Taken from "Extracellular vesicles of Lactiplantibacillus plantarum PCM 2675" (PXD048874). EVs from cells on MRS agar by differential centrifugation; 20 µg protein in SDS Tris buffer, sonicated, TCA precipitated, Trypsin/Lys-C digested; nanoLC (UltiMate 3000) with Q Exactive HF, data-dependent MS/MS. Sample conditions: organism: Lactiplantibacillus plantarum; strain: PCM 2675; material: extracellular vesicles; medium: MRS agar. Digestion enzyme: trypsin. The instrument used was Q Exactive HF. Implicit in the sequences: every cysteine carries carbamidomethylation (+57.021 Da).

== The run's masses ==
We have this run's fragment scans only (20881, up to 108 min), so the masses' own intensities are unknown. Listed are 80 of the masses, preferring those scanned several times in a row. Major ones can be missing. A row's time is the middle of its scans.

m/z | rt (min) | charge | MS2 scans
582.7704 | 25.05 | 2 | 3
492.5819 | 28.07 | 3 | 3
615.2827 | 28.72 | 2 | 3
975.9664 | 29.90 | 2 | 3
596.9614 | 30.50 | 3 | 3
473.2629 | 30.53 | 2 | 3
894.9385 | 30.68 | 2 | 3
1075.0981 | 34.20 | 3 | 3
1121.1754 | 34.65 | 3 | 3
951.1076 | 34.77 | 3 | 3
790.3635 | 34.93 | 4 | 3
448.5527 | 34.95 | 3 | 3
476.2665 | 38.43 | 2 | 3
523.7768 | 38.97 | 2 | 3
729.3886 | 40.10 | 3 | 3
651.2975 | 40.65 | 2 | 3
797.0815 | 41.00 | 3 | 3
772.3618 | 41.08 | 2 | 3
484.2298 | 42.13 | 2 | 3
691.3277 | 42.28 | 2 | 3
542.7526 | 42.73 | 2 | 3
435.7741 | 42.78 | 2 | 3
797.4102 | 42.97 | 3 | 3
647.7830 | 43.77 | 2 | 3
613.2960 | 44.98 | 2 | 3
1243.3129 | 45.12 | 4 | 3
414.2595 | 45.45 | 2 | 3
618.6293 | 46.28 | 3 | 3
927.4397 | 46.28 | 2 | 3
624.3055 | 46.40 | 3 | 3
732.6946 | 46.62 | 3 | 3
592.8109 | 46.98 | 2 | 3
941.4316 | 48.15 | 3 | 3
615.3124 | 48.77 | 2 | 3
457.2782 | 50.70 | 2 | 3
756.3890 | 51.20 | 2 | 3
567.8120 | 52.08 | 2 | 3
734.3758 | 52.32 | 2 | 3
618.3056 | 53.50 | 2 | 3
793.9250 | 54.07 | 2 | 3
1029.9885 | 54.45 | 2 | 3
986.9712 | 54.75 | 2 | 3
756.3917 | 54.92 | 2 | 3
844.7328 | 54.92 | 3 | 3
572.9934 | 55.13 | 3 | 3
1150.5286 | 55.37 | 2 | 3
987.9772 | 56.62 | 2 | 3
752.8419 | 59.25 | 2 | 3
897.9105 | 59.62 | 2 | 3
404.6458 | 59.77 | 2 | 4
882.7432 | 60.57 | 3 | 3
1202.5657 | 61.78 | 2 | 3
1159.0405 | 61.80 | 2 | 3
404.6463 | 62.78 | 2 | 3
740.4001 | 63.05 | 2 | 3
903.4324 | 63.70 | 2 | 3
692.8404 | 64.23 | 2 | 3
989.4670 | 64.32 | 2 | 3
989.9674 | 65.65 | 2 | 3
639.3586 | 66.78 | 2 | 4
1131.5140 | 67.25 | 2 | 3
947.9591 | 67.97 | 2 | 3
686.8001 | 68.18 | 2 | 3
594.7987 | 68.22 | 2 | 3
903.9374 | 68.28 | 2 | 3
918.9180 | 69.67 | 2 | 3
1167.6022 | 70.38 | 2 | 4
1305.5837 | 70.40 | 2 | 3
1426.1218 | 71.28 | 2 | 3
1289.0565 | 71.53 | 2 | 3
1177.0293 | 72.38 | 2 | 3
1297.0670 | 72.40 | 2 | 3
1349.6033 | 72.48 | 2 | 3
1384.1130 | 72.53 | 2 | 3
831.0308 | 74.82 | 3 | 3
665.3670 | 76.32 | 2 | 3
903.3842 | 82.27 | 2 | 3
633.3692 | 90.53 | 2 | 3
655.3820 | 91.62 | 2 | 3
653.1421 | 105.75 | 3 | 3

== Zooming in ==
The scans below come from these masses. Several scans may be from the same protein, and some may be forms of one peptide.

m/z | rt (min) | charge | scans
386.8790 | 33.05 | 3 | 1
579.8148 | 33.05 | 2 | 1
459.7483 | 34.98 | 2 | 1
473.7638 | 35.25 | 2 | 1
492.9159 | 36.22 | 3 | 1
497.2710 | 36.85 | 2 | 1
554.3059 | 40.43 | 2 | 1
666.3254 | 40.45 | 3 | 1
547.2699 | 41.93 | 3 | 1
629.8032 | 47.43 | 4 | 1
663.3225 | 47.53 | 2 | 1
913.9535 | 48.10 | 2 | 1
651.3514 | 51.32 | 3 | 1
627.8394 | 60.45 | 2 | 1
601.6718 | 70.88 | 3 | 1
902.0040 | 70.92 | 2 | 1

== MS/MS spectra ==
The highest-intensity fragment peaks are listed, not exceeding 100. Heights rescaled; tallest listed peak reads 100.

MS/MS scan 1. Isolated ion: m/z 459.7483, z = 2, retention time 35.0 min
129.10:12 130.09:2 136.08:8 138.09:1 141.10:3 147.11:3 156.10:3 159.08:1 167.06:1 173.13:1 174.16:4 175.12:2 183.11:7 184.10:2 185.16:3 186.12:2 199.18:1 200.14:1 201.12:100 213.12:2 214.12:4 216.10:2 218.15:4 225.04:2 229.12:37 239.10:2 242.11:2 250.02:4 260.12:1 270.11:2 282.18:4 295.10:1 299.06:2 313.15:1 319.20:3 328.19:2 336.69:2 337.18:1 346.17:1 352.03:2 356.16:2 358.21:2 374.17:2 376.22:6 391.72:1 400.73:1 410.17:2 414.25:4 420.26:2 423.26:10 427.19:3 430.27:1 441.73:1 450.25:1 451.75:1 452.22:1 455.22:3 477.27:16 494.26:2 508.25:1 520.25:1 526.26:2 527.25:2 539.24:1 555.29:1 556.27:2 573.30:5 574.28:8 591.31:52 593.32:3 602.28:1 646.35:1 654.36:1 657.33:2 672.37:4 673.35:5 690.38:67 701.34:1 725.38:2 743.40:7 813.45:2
Candidate peptides:
  DLVNTGTAK, secure
Explained peaks: 129.10 = y1-H2O; 130.09 = y1-NH3; 147.11 = y1; 159.08 = TG internal; 186.12 = VN-CO internal; 200.14 = y2-H2O; 201.12 = a2; 214.12 = VN internal; 216.10 = NT internal; 218.15 = y2; 229.12 = b2; 242.11 = TGT-H2O internal; 260.12 = TGT internal; 319.20 = y3; 328.19 = b3; 336.69 = y7-H2O++; 337.18 = y7-NH3++; 358.21 = y4-H2O; 374.17 = NTGT internal; 376.22 = y4; 477.27 = y5; 573.30 = y6-H2O; 574.28 = y6-NH3; 591.31 = y6; 672.37 = y7-H2O; 673.35 = y7-NH3; 690.38 = y7; 701.34 = b7

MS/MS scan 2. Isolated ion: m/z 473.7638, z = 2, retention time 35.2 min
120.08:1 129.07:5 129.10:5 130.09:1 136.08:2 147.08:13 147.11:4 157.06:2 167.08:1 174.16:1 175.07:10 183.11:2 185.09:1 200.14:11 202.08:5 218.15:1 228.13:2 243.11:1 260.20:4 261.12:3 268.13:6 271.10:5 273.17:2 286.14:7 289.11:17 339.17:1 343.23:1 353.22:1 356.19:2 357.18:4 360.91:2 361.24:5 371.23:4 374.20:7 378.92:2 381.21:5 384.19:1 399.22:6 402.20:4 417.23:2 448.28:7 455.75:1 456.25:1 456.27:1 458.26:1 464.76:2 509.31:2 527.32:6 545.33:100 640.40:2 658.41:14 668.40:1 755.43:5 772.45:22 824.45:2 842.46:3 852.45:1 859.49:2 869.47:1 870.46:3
Candidate peptides:
  SSNIPSTLK, secure
Explained peaks: 129.10 = y1-H2O; 130.09 = y1-NH3; 147.08 = a2; 147.11 = y1; 157.06 = b2-H2O; 167.08 = PS-H2O internal; 175.07 = b2; 185.09 = PS internal; 200.14 = NI-CO internal; 202.08 = SN internal; 228.13 = NI internal; 260.20 = y2; 261.12 = a3; 268.13 = PST-H2O internal; 271.10 = b3-H2O; 273.17 = y5++; 286.14 = PST internal; 289.11 = b3; 343.23 = y3-H2O; 361.24 = y3; 374.20 = a4; 384.19 = b4-H2O; 399.22 = IPST internal; 402.20 = b4; 448.28 = y4; 464.76 = prec-H2O++; 527.32 = y5-H2O; 545.33 = y5; 640.40 = y6-H2O; 658.41 = y6; 755.43 = y7-NH3; 772.45 = y7; 842.46 = y8-NH3; 859.49 = y8

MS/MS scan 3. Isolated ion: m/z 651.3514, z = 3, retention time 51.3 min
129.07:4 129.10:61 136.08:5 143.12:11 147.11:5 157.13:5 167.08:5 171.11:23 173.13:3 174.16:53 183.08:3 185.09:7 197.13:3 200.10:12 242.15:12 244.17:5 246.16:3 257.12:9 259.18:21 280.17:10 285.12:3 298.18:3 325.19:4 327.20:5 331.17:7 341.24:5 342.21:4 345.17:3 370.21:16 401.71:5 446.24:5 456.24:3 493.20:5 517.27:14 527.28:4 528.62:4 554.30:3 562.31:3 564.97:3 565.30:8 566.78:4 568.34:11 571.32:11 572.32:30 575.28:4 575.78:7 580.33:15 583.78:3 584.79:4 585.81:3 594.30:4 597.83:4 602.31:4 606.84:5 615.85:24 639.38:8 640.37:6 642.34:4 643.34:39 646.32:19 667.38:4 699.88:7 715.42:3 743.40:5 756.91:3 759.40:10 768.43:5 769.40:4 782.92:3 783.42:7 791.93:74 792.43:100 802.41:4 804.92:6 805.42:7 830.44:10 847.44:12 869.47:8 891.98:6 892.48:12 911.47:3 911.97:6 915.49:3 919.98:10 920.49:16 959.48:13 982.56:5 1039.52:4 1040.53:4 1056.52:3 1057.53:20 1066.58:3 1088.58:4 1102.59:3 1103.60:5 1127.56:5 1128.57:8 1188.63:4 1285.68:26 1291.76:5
Candidate peptides:
  LGAQPSIPTKEAIEAAERA, secure
Explained peaks: 143.12 = a2; 171.11 = b2; 242.15 = b3; 246.16 = y2; 257.12 = GAQ internal; 280.17 = PSI-H2O internal; 298.18 = PSI internal; 327.20 = PTK internal; 342.21 = a4; 370.21 = b4; 446.24 = y4; 456.24 = PTKE internal; 517.27 = y5; 527.28 = PTKEA internal; 554.30 = b6; 585.81 = y11-H2O++; 639.38 = a7; 640.37 = PTKEAI internal; 643.34 = y12++; 646.32 = y6; 667.38 = b7; 699.88 = y13++; 743.40 = y14++; 759.40 = y7; 782.92 = y15-H2O++; 791.93 = y15++; 792.43 = y15++ iso1; 830.44 = y8; 847.44 = y16-NH3++; 911.47 = y18-NH3++; 911.97 = y18-NH3++ iso1; 919.98 = y18++; 920.49 = y18++ iso1; 959.48 = y9; 1188.63 = y11; 1285.68 = y12

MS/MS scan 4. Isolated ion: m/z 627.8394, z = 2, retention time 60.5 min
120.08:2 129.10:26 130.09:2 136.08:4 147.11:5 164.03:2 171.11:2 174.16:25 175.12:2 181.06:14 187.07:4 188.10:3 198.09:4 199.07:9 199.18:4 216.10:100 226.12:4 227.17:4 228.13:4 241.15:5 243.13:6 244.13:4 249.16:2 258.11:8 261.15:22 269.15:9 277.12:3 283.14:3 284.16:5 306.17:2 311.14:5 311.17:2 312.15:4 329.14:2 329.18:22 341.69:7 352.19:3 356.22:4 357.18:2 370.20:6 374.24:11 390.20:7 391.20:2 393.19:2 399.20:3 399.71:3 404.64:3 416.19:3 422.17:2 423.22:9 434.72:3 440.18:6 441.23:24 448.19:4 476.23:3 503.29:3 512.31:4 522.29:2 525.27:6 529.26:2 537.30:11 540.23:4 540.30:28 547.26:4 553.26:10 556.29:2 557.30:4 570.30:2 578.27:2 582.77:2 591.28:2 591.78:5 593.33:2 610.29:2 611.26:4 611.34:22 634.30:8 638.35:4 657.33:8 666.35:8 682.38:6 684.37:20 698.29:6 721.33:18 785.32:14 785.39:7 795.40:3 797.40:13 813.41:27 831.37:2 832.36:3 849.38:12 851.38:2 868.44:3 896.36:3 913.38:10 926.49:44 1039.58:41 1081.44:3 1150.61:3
Candidate peptides:
  SQILEFYINK, secure
Explained peaks: 120.08 = immonium F; 129.10 = y1-H2O; 130.09 = y1-NH3; 136.08 = immonium Y; 147.11 = y1; 188.10 = a2; 198.09 = b2-H2O; 199.07 = b2-NH3; 199.18 = IL-CO internal; 216.10 = b2; 227.17 = IL internal; 228.13 = IN internal; 243.13 = LE internal; 244.13 = y2-NH3; 261.15 = y2; 277.12 = EF internal; 283.14 = FY-CO internal; 311.14 = FY internal; 311.17 = b3-H2O; 312.15 = b3-NH3; 329.18 = b3; 356.22 = ILE internal; 374.24 = y3; 390.20 = LEF internal; 391.20 = YIN internal; 422.17 = EFY-H2O internal; 440.18 = EFY internal; 503.29 = ILEF internal; 537.30 = y4; 553.26 = LEFY internal; 684.37 = y5; 795.40 = y6-H2O; 813.41 = y6; 926.49 = y7; 1039.58 = y8; 1150.61 = y9-NH3

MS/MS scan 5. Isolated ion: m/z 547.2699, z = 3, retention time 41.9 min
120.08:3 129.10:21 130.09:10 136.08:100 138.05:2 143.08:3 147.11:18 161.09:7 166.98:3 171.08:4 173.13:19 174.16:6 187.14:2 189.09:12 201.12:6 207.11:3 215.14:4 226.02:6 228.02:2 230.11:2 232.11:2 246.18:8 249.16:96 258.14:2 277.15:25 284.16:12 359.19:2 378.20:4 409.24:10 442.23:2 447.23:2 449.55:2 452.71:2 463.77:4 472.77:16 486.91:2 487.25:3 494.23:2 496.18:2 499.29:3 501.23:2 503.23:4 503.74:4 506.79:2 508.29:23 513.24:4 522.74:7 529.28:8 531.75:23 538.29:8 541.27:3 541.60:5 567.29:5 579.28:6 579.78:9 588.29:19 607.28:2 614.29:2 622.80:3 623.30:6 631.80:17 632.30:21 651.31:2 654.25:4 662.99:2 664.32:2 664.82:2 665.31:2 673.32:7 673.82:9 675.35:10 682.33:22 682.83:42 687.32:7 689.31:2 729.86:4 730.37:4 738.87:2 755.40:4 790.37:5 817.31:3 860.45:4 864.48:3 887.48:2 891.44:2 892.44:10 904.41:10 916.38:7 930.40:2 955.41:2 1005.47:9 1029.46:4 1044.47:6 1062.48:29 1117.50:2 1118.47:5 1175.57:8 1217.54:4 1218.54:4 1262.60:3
Candidate peptides:
  YLTSLGTNDHEYVK, secure
Explained peaks: 129.10 = y1-H2O; 130.09 = y1-NH3; 136.08 = immonium Y; 147.11 = y1; 161.09 = TS-CO internal; 171.08 = TS-H2O internal; 173.13 = SL-CO internal; 187.14 = LT-CO internal; 189.09 = TS internal; 201.12 = SL internal; 215.14 = LT internal; 246.18 = y2; 249.16 = a2; 258.14 = SLG internal; 277.15 = b2; 359.19 = TSLG internal; 378.20 = b3; 409.24 = y3; 447.23 = b4-H2O; 452.71 = y7++; 494.23 = y8-H2O++; 496.18 = NDHE internal; 503.23 = y8++; 503.74 = y8++ iso1; 522.74 = y9-H2O++; 531.75 = y9++; 538.29 = y4; 541.27 = prec-H2O+++; 541.60 = prec-H2O+++ iso1; 579.28 = y10-H2O++; 588.29 = y10++; 607.28 = b11-H2O++; 622.80 = y11-H2O++; 631.80 = y11++; 632.30 = y11++ iso1; 673.32 = y12-H2O++; 673.82 = y12-H2O++ iso1; 675.35 = y5; 682.33 = y12++; 729.86 = y13-H2O++; 730.37 = y13-H2O++ iso1; 738.87 = y13++; 790.37 = y6; 904.41 = y7; 1005.47 = y8; 1044.47 = y9-H2O; 1062.48 = y9; 1175.57 = y10; 1262.60 = y11

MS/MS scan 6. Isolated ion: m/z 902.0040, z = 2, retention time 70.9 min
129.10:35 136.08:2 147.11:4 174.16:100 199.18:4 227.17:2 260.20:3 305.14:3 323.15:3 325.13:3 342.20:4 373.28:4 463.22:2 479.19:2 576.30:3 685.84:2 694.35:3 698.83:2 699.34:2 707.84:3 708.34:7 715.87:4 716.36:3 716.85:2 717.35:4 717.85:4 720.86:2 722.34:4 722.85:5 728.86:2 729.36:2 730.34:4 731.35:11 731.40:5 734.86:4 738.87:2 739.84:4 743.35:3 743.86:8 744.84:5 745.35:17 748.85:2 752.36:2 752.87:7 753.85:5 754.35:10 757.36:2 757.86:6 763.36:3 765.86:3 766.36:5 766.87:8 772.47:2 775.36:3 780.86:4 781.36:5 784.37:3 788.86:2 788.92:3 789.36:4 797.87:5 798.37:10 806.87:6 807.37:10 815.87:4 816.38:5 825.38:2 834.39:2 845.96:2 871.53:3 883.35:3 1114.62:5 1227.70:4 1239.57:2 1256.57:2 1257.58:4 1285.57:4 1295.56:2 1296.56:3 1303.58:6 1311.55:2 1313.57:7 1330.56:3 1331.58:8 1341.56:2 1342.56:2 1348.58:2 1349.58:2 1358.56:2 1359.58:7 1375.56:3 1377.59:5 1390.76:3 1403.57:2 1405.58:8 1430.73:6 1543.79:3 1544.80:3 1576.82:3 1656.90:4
Candidate peptides:
  ILDAYLNEVRQDLLK, probable
Explained peaks: 129.10 = y1-H2O; 136.08 = immonium Y; 147.11 = y1; 199.18 = a2; 227.17 = b2; 260.20 = y2; 342.20 = b3; 373.28 = y3; 576.30 = b5; 715.87 = b12++; 731.40 = y12++; 772.47 = y6; 788.92 = y13++; 871.53 = y7; 1114.62 = y9; 1227.70 = y10; 1390.76 = y11; 1430.73 = b12; 1543.79 = b13; 1544.80 = b13 iso1; 1576.82 = y13; 1656.90 = b14

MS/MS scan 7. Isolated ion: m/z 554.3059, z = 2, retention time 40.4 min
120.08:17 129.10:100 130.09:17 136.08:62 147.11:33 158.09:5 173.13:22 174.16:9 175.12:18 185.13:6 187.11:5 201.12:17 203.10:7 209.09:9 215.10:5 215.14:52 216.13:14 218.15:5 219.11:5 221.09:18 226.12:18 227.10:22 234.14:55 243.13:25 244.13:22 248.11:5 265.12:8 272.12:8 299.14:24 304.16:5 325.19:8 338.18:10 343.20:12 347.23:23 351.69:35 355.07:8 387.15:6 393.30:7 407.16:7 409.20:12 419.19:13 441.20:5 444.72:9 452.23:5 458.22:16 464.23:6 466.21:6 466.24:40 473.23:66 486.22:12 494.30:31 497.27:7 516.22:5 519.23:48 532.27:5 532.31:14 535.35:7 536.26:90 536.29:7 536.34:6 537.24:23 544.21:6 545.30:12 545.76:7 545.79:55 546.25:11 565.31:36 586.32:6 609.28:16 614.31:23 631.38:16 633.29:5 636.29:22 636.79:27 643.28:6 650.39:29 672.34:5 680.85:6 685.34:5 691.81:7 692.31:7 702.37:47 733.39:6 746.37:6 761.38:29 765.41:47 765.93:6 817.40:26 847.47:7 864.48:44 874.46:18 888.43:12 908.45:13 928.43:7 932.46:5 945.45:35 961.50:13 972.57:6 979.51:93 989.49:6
Candidate peptides:
  KDVDGVFLSK, secure
Explained peaks: 120.08 = immonium F; 129.10 = y1-H2O; 130.09 = y1-NH3; 147.11 = y1; 216.13 = a2; 226.12 = b2-H2O; 227.10 = b2-NH3; 234.14 = y2; 244.13 = b2; 272.12 = VDG internal; 304.16 = GVF internal; 325.19 = b3-H2O; 343.20 = b3; 347.23 = y3; 387.15 = DVDG internal; 419.19 = DGVF internal; 441.20 = b4-NH3; 458.22 = b4; 494.30 = y4; 545.30 = prec-H2O++; 545.79 = prec-NH3++; 586.32 = a6; 614.31 = b6; 650.39 = y6; 733.39 = a7; 761.38 = b7; 765.41 = y7; 864.48 = y8; 874.46 = b8; 961.50 = b9; 979.51 = y9

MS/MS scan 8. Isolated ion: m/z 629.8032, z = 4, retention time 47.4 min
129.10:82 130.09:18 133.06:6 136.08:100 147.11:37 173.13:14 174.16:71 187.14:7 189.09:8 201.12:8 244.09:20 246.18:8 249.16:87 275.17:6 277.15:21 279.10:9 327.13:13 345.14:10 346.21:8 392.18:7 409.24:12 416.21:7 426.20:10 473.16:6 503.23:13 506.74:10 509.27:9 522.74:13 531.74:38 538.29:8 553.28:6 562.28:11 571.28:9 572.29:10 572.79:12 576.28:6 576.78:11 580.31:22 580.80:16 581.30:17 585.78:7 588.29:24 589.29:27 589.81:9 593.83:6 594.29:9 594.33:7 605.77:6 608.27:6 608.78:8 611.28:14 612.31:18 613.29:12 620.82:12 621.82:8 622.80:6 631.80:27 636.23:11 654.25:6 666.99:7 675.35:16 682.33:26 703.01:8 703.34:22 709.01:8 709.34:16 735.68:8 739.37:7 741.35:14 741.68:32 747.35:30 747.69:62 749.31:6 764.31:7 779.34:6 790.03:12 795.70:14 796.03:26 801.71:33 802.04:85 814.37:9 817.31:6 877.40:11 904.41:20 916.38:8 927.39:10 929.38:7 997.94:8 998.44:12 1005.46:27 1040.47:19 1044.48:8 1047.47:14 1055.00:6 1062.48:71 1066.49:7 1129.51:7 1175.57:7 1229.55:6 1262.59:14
Against scan 5, this peptide measures about 876.40 Da heavier. The peaks in common include scan 5's y8++, y9, y9++, y10, y10++, y11, y11++ and y12++.
Candidate peptides:
  IYDQNDKYLTSLGTNDHEYVK, secure
Explained peaks: 129.10 = y1-H2O; 130.09 = y1-NH3; 136.08 = immonium Y; 147.11 = y1; 173.13 = SL-CO internal; 189.09 = TS internal; 201.12 = SL internal; 244.09 = DQ internal; 246.18 = y2; 249.16 = a2; 277.15 = b2; 279.10 = YD internal; 392.18 = b3; 409.24 = y3; 473.16 = DQND internal; 503.23 = y8++; 522.74 = y9-H2O++; 531.74 = y9++; 538.29 = y4; 588.29 = y10++; 622.80 = y11-H2O++; 631.80 = y11++; 675.35 = y5; 682.33 = y12++; 709.01 = y18+++; 709.34 = y18+++ iso1; 747.35 = y19+++; 747.69 = y19+++ iso1; 749.31 = b6; 801.71 = y20+++; 802.04 = y20+++ iso1; 877.40 = b7; 904.41 = y7; 1005.46 = y8; 1040.47 = b8; 1044.48 = y9-H2O; 1062.48 = y9; 1175.57 = y10; 1262.59 = y11

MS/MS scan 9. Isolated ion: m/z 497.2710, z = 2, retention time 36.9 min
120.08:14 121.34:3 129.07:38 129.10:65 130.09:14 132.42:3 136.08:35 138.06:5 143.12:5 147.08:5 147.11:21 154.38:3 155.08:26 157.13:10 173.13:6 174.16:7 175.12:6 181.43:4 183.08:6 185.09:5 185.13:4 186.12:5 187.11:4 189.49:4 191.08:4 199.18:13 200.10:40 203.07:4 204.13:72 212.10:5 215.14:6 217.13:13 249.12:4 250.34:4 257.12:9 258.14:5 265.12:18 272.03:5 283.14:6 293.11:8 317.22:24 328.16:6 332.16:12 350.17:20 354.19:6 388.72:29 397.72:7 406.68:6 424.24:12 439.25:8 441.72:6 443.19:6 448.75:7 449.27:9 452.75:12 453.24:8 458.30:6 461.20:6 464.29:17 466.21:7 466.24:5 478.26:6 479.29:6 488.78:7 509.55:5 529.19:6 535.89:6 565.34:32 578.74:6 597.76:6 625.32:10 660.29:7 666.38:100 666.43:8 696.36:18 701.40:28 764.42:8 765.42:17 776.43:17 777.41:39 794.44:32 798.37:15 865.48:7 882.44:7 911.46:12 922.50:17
Candidate peptides:
  AGAQTTFIGK, secure
Explained peaks: 120.08 = immonium F; 129.07 = b2; 129.10 = y1-H2O; 130.09 = y1-NH3; 147.11 = y1; 186.12 = y2-H2O; 187.11 = y2-NH3; 200.10 = b3; 204.13 = y2; 249.12 = TF internal; 257.12 = GAQ internal; 317.22 = y3; 328.16 = b4; 332.16 = TTF-H2O internal; 350.17 = TTF internal; 388.72 = y7-H2O++; 397.72 = y7++; 424.24 = y8-H2O++; 452.75 = y9-H2O++; 453.24 = y9-NH3++; 464.29 = y4; 565.34 = y5; 666.38 = y6; 776.43 = y7-H2O; 777.41 = y7-NH3; 794.44 = y7; 865.48 = y8; 922.50 = y9

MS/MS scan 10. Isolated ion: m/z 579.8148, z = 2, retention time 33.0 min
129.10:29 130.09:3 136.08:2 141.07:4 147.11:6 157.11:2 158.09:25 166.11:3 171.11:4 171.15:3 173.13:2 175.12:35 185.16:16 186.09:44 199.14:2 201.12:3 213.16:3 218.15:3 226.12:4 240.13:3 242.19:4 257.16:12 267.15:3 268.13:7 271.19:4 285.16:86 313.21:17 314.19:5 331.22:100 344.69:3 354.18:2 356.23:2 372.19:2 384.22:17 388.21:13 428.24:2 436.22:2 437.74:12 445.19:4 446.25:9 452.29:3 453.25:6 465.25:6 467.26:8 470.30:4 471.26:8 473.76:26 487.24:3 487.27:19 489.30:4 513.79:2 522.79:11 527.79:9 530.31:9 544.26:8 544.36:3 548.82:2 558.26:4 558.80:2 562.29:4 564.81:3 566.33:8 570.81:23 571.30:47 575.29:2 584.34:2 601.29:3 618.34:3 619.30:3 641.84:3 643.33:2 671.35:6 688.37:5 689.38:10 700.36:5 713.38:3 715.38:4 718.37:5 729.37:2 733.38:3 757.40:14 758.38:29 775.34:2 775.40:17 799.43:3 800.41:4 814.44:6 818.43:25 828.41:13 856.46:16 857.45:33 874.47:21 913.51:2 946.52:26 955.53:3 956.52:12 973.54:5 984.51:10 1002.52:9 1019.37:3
Candidate peptides:
  NAVVSIEDRR, secure
Explained peaks: 157.11 = y1-H2O; 158.09 = a2; 171.11 = AV internal; 171.15 = VV-CO internal; 173.13 = SI-CO internal; 175.12 = y1; 186.09 = b2; 199.14 = VV internal; 201.12 = SI internal; 257.16 = a3; 267.15 = b3-H2O; 268.13 = b3-NH3; 285.16 = b3; 313.21 = y2-H2O; 314.19 = y2-NH3; 331.22 = y2; 344.69 = y5++; 356.23 = a4; 384.22 = b4; 388.21 = y6++; 428.24 = y3-H2O; 437.74 = y7++; 445.19 = SIED internal; 446.25 = y3; 453.25 = b5-H2O; 471.26 = b5; 487.27 = y8++; 513.79 = y9-H2O++; 522.79 = y9++; 558.26 = y4-NH3; 566.33 = b6-H2O; 570.81 = prec-H2O++; 571.30 = prec-NH3++; 575.29 = y4; 584.34 = b6; 671.35 = y5-NH3; 688.37 = y5; 713.38 = b7; 757.40 = y6-H2O; 758.38 = y6-NH3; 775.40 = y6; 800.41 = a8; 828.41 = b8; 856.46 = y7-H2O; 857.45 = y7-NH3; 874.47 = y7; 955.53 = y8-H2O; 956.52 = y8-NH3; 973.54 = y8; 984.51 = b9
Likely interfering peptide: VLKEAEASIAK (2+), giving 147.11 = y1; 213.16 = b2; 218.15 = y2; 470.30 = b4; 489.30 = y5; 618.34 = y6; 689.38 = y7; 818.43 = y8; 946.52 = y9

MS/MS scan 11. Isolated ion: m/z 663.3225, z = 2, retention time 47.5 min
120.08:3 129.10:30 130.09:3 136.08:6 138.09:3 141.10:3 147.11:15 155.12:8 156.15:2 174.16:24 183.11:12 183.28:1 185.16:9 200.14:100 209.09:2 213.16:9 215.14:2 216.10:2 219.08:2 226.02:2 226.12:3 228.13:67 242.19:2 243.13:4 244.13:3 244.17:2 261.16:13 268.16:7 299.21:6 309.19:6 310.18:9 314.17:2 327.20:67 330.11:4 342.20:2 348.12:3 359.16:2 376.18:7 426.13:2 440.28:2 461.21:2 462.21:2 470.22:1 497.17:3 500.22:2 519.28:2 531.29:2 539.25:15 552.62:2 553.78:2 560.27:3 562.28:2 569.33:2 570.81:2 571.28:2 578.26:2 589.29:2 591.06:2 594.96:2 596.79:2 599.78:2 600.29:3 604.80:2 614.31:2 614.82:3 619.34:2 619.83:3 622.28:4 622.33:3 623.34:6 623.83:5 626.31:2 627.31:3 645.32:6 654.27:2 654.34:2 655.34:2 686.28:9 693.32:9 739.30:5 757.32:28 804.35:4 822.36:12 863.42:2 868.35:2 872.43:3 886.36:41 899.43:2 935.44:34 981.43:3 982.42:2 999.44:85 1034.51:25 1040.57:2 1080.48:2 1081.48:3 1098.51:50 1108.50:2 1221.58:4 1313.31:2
Candidate peptides:
  NLVLEAM(+15.99)YDNK, secure
Explained peaks: 129.10 = y1-H2O; 130.09 = y1-NH3; 136.08 = immonium Y; 147.11 = y1; 185.16 = LV-CO internal; 200.14 = a2; 213.16 = LV internal; 215.14 = LE-CO internal; 219.08 = AM(+15.99) internal; 228.13 = b2; 243.13 = LE internal; 244.13 = y2-NH3; 261.16 = y2; 299.21 = a3; 309.19 = b3-H2O; 310.18 = b3-NH3; 314.17 = LEA internal; 327.20 = b3; 330.11 = EAM(+15.99)-H2O internal; 342.20 = VLE internal; 348.12 = EAM(+15.99) internal; 359.16 = y3-NH3; 376.18 = y3; 426.13 = M(+15.99)YD internal; 440.28 = b4; 461.21 = LEAM(+15.99) internal; 497.17 = AM(+15.99)YD internal; 500.22 = y8++; 539.25 = y4; 569.33 = b5; 622.28 = y5-CH4SO; 623.34 = b6-NH3; 686.28 = y5; 693.32 = y6-CH4SO; 757.32 = y6; 822.36 = y7-CH4SO; 868.35 = y7-H2O; 886.36 = y7; 935.44 = y8-CH4SO; 981.43 = y8-H2O; 982.42 = y8-NH3; 999.44 = y8; 1034.51 = y9-CH4SO; 1081.48 = y9-NH3; 1098.51 = y9

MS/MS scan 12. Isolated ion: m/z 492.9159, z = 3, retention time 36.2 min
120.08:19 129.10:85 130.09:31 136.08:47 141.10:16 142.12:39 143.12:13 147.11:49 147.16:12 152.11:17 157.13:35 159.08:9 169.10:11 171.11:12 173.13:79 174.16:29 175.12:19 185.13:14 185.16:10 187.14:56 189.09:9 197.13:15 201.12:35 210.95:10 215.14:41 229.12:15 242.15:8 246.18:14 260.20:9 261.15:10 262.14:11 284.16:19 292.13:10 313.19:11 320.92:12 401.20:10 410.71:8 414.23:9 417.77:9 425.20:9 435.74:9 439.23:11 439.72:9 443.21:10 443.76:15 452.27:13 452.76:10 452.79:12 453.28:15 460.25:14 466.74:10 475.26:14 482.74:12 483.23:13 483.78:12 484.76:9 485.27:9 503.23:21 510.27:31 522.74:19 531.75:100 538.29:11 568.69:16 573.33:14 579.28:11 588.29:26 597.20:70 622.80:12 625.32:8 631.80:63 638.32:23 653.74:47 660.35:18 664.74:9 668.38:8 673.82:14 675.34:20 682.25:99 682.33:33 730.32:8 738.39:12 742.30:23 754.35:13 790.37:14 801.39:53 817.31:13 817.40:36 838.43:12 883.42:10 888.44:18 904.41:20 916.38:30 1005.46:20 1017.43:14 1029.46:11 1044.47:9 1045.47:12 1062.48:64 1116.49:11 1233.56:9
Against scan 5, this peptide measures about 163.06 Da lighter. Recurring here: that scan's y7, y8, y8++, y9, y9++, y10++, y11++ and y12++. Moved by the same mass: that scan's b3 to 215.14 (b2 here).
Candidate peptides:
  LTSLGTNDHEYVK, secure
Explained peaks: 129.10 = y1-H2O; 130.09 = y1-NH3; 136.08 = immonium Y; 147.11 = y1; 187.14 = a2; 197.13 = b2-H2O; 215.14 = b2; 246.18 = y2; 284.16 = b3-H2O; 503.23 = y8++; 522.74 = y9-H2O++; 531.75 = y9++; 538.29 = y4; 579.28 = y10-H2O++; 588.29 = y10++; 622.80 = y11-H2O++; 631.80 = y11++; 675.34 = y5; 682.33 = y12++; 790.37 = y6; 904.41 = y7; 1005.46 = y8; 1044.47 = y9-H2O; 1045.47 = y9-H2O iso1; 1062.48 = y9

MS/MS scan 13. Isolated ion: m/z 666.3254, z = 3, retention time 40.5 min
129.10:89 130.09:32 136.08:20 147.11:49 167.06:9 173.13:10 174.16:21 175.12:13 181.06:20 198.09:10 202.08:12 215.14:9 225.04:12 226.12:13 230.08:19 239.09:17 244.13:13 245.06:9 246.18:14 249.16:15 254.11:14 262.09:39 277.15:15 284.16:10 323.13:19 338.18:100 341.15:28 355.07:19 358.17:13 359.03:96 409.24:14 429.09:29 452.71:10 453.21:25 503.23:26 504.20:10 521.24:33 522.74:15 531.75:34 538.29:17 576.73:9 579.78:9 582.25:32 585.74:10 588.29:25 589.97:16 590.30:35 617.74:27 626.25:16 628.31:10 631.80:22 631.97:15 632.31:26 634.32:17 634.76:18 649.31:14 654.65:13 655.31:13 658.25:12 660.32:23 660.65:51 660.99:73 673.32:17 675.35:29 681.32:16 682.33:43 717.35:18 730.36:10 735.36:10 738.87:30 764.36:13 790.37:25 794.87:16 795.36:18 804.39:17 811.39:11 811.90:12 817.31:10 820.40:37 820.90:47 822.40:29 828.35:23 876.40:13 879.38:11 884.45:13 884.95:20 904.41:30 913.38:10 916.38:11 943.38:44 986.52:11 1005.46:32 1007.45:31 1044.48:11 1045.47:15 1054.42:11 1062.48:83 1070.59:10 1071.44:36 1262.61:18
Relative to scan 5, the neutral mass is about 357.17 Da heavier. Shared peaks include that scan's y8++, y9, y9++, y10++, y11, y11++, y12++ and y13++. Moved by the same mass: scan 5's b2 to 634.32 (b5 here), b3 to 735.36 (b6 here).
Candidate peptides:
  NDKYLTSLGTNDHEYVK, secure
Explained peaks: 129.10 = y1-H2O; 130.09 = y1-NH3; 136.08 = immonium Y; 147.11 = y1; 202.08 = a2; 215.14 = LT internal; 230.08 = b2; 244.13 = DK internal; 246.18 = y2; 249.16 = YL-CO internal; 277.15 = YL internal; 341.15 = b3-NH3; 358.17 = b3; 409.24 = y3; 452.71 = y7++; 503.23 = y8++; 504.20 = b4-NH3; 521.24 = b4; 522.74 = y9-H2O++; 531.75 = y9++; 538.29 = y4; 588.29 = y10++; 589.97 = y15+++; 628.31 = y16+++; 631.80 = y11++; 632.31 = y11++ iso1; 634.32 = b5; 660.32 = prec-H2O+++; 660.65 = prec-NH3+++; 660.99 = prec-NH3+++ iso1; 673.32 = y12-H2O++; 675.35 = y5; 682.33 = y12++; 717.35 = b6-H2O; 730.36 = y13-NH3++; 735.36 = b6; 738.87 = y13++; 790.37 = y6; 794.87 = b14++; 795.36 = b14++ iso1; 804.39 = b7-H2O; 811.39 = y14-H2O++; 811.90 = y14-NH3++; 820.40 = y14++; 820.90 = y14++ iso1; 822.40 = b7; 876.40 = b15++; 884.45 = y15++; 884.95 = y15++ iso1; 904.41 = y7; 1005.46 = y8; 1044.48 = y9-H2O; 1062.48 = y9; 1262.61 = y11

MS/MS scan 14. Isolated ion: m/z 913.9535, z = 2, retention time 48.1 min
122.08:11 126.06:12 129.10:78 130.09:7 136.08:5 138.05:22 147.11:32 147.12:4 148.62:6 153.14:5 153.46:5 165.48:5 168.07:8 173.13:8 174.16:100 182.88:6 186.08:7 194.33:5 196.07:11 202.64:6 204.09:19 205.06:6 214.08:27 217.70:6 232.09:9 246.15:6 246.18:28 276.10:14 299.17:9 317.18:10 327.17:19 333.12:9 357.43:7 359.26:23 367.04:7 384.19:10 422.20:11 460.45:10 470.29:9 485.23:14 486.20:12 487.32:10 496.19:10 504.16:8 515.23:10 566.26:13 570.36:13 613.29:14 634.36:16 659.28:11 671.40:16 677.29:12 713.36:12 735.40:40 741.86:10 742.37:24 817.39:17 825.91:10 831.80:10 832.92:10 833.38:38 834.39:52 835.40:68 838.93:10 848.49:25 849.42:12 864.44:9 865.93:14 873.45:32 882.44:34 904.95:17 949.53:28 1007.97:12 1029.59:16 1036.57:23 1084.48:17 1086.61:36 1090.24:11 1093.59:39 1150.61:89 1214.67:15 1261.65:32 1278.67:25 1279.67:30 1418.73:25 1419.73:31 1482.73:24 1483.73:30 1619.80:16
Candidate peptides:
  GSSLGM(+15.99)QGGSTLTM(+15.99)QLVK, secure
Explained peaks: 129.10 = y1-H2O; 130.09 = y1-NH3; 147.11 = y1; 214.08 = b3-H2O; 232.09 = b3; 246.18 = y2; 327.17 = b4-H2O; 333.12 = GM(+15.99)Q internal; 359.26 = y3; 384.19 = b5-H2O; 470.29 = y4-NH3; 485.23 = b6-CH4SO; 487.32 = y4; 570.36 = y5-CH4SO; 613.29 = b7-CH4SO; 634.36 = y5; 659.28 = b7-H2O; 671.40 = y6-CH4SO; 677.29 = b7; 713.36 = y13++; 735.40 = y6; 741.86 = y14++; 832.92 = y16-H2O++; 848.49 = y7; 904.95 = prec-H2O++; 949.53 = y8; 1029.59 = y10-CH4SO; 1036.57 = y9; 1086.61 = y11-CH4SO; 1093.59 = y10; 1150.61 = y11; 1214.67 = y12-CH4SO; 1261.65 = y12-NH3; 1278.67 = y12; 1279.67 = y12 iso1; 1418.73 = y14-CH4SO; 1419.73 = y14-CH4SO iso1; 1482.73 = y14; 1483.73 = y14 iso1

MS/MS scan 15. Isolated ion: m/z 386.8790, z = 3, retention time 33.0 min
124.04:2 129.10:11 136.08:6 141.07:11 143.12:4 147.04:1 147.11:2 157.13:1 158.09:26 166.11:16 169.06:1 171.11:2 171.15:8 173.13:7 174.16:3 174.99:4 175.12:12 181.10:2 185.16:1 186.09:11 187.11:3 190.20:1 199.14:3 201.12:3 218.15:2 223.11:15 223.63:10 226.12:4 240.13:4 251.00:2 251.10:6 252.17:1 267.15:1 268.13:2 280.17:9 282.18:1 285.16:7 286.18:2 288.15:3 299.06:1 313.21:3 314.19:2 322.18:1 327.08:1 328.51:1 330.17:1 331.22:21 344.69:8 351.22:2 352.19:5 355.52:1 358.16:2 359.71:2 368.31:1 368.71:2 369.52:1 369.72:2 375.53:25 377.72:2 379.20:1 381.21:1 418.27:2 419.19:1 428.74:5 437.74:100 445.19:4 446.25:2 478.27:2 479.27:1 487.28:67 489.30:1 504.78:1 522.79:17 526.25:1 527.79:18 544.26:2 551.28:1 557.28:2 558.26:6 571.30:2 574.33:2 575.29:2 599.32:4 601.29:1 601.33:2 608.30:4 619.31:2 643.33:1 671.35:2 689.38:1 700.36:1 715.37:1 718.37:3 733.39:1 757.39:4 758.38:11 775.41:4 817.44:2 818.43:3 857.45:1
Same neutral mass as scan 10, at another charge and at about the same time. Shared peaks include scan 10's y2, y3, y4, y5++, y6, y7++, y8++ and y9++.
Candidate peptides:
  NAVVSIEDRR, secure
Explained peaks: 143.12 = AV-CO internal; 158.09 = a2; 166.11 = y2++; 169.06 = b2-NH3; 171.11 = AV internal; 171.15 = VV-CO internal; 173.13 = SI-CO internal; 175.12 = y1; 186.09 = b2; 187.11 = VS internal; 199.14 = VV internal; 201.12 = SI internal; 223.63 = y3++; 267.15 = b3-H2O; 268.13 = b3-NH3; 285.16 = b3; 286.18 = VVS internal; 288.15 = y4++; 313.21 = y2-H2O; 314.19 = y2-NH3; 330.17 = SIE internal; 331.22 = y2; 344.69 = y5++; 358.16 = IED internal; 379.20 = y6-H2O++; 381.21 = prec-NH3+++; 428.74 = y7-H2O++; 437.74 = y7++; 445.19 = SIED internal; 446.25 = y3; 478.27 = y8-H2O++; 487.28 = y8++; 522.79 = y9++; 557.28 = y4-H2O; 558.26 = y4-NH3; 575.29 = y4; 671.35 = y5-NH3; 757.39 = y6-H2O; 758.38 = y6-NH3; 775.41 = y6; 857.45 = y7-NH3

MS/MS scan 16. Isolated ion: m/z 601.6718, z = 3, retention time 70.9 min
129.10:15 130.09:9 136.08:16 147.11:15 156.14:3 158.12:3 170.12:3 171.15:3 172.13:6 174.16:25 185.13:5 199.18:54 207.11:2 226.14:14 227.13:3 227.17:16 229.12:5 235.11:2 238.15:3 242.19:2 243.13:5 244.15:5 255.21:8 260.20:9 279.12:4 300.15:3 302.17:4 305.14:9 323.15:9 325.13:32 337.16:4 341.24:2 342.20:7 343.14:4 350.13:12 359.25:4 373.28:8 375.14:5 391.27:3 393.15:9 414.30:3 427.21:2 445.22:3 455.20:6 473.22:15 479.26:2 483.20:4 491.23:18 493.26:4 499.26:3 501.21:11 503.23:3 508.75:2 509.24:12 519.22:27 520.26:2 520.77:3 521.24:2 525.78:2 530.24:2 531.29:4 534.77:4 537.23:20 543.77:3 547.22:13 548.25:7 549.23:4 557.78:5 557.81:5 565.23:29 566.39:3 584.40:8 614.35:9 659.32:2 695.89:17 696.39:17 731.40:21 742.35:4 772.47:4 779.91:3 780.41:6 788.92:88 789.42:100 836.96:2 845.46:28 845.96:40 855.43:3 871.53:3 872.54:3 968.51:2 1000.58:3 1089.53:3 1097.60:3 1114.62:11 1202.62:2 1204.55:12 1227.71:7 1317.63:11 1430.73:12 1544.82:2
The same neutral mass as scan 6, at another charge and at about the same time. Shared peaks include that scan's y2, y3, y6, y7, y9, y10, y12++ and y13++.
Candidate peptides:
  ILDAYLNEVRQDLLK, secure
Explained peaks: 129.10 = y1-H2O; 130.09 = y1-NH3; 136.08 = immonium Y; 147.11 = y1; 199.18 = a2; 227.17 = b2; 242.19 = y2-H2O; 260.20 = y2; 300.15 = LDA internal; 342.20 = b3; 350.13 = DAY internal; 373.28 = y3; 557.81 = y9++; 614.35 = y10++; 695.89 = y11++; 696.39 = y11++ iso1; 731.40 = y12++; 772.47 = y6; 779.91 = y13-H2O++; 780.41 = y13-NH3++; 788.92 = y13++; 789.42 = y13++ iso1; 845.46 = y14++; 845.96 = y14++ iso1; 871.53 = y7; 1000.58 = y8; 1097.60 = y9-NH3; 1114.62 = y9; 1227.71 = y10; 1430.73 = b12

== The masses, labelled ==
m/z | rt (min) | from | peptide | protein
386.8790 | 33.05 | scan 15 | NAVVSIEDRR | mrcA
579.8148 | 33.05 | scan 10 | NAVVSIEDRR | mrcA
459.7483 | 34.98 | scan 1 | DLVNTGTAK | mrcA
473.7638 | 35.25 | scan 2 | SSNIPSTLK | mrcA
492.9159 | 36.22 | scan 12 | LTSLGTNDHEYVK | mrcA
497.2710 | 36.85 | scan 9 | AGAQTTFIGK | rbsK2
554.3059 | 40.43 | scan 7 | KDVDGVFLSK | -
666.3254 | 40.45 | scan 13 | NDKYLTSLGTNDHEYVK | mrcA
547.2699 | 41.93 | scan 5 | YLTSLGTNDHEYVK | mrcA
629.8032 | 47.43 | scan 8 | IYDQNDKYLTSLGTNDHEYVK | mrcA
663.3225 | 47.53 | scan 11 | NLVLEAM(+15.99)YDNK | mrcA
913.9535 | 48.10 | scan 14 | GSSLGM(+15.99)QGGSTLTM(+15.99)QLVK | mrcA
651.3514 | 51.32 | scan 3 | LGAQPSIPTKEAIEAAERA | rbsK2
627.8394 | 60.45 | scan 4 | SQILEFYINK | mrcA
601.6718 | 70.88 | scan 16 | ILDAYLNEVRQDLLK | mrcA
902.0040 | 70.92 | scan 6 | ILDAYLNEVRQDLLK | mrcA

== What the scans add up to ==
- Scans 1, 2, 4, 5, 6, 8, 10, 11, 12, 13, 14, 15 and 16: 11 peptides of Multimodular transpeptidase-transglycosylase (mrcA, A0A0G9FBS7, Lactiplantibacillus plantarum). These scans cover residues 62-110, 132-149, 182-191, 248-258 and 294-308 of its 767 residues.
- Scans 3 and 9: 2 peptides of Ribokinase (rbsK2, F9UQH2, Lactiplantibacillus plantarum). These scans cover residues 51-60 and 288-306 of its 306 residues.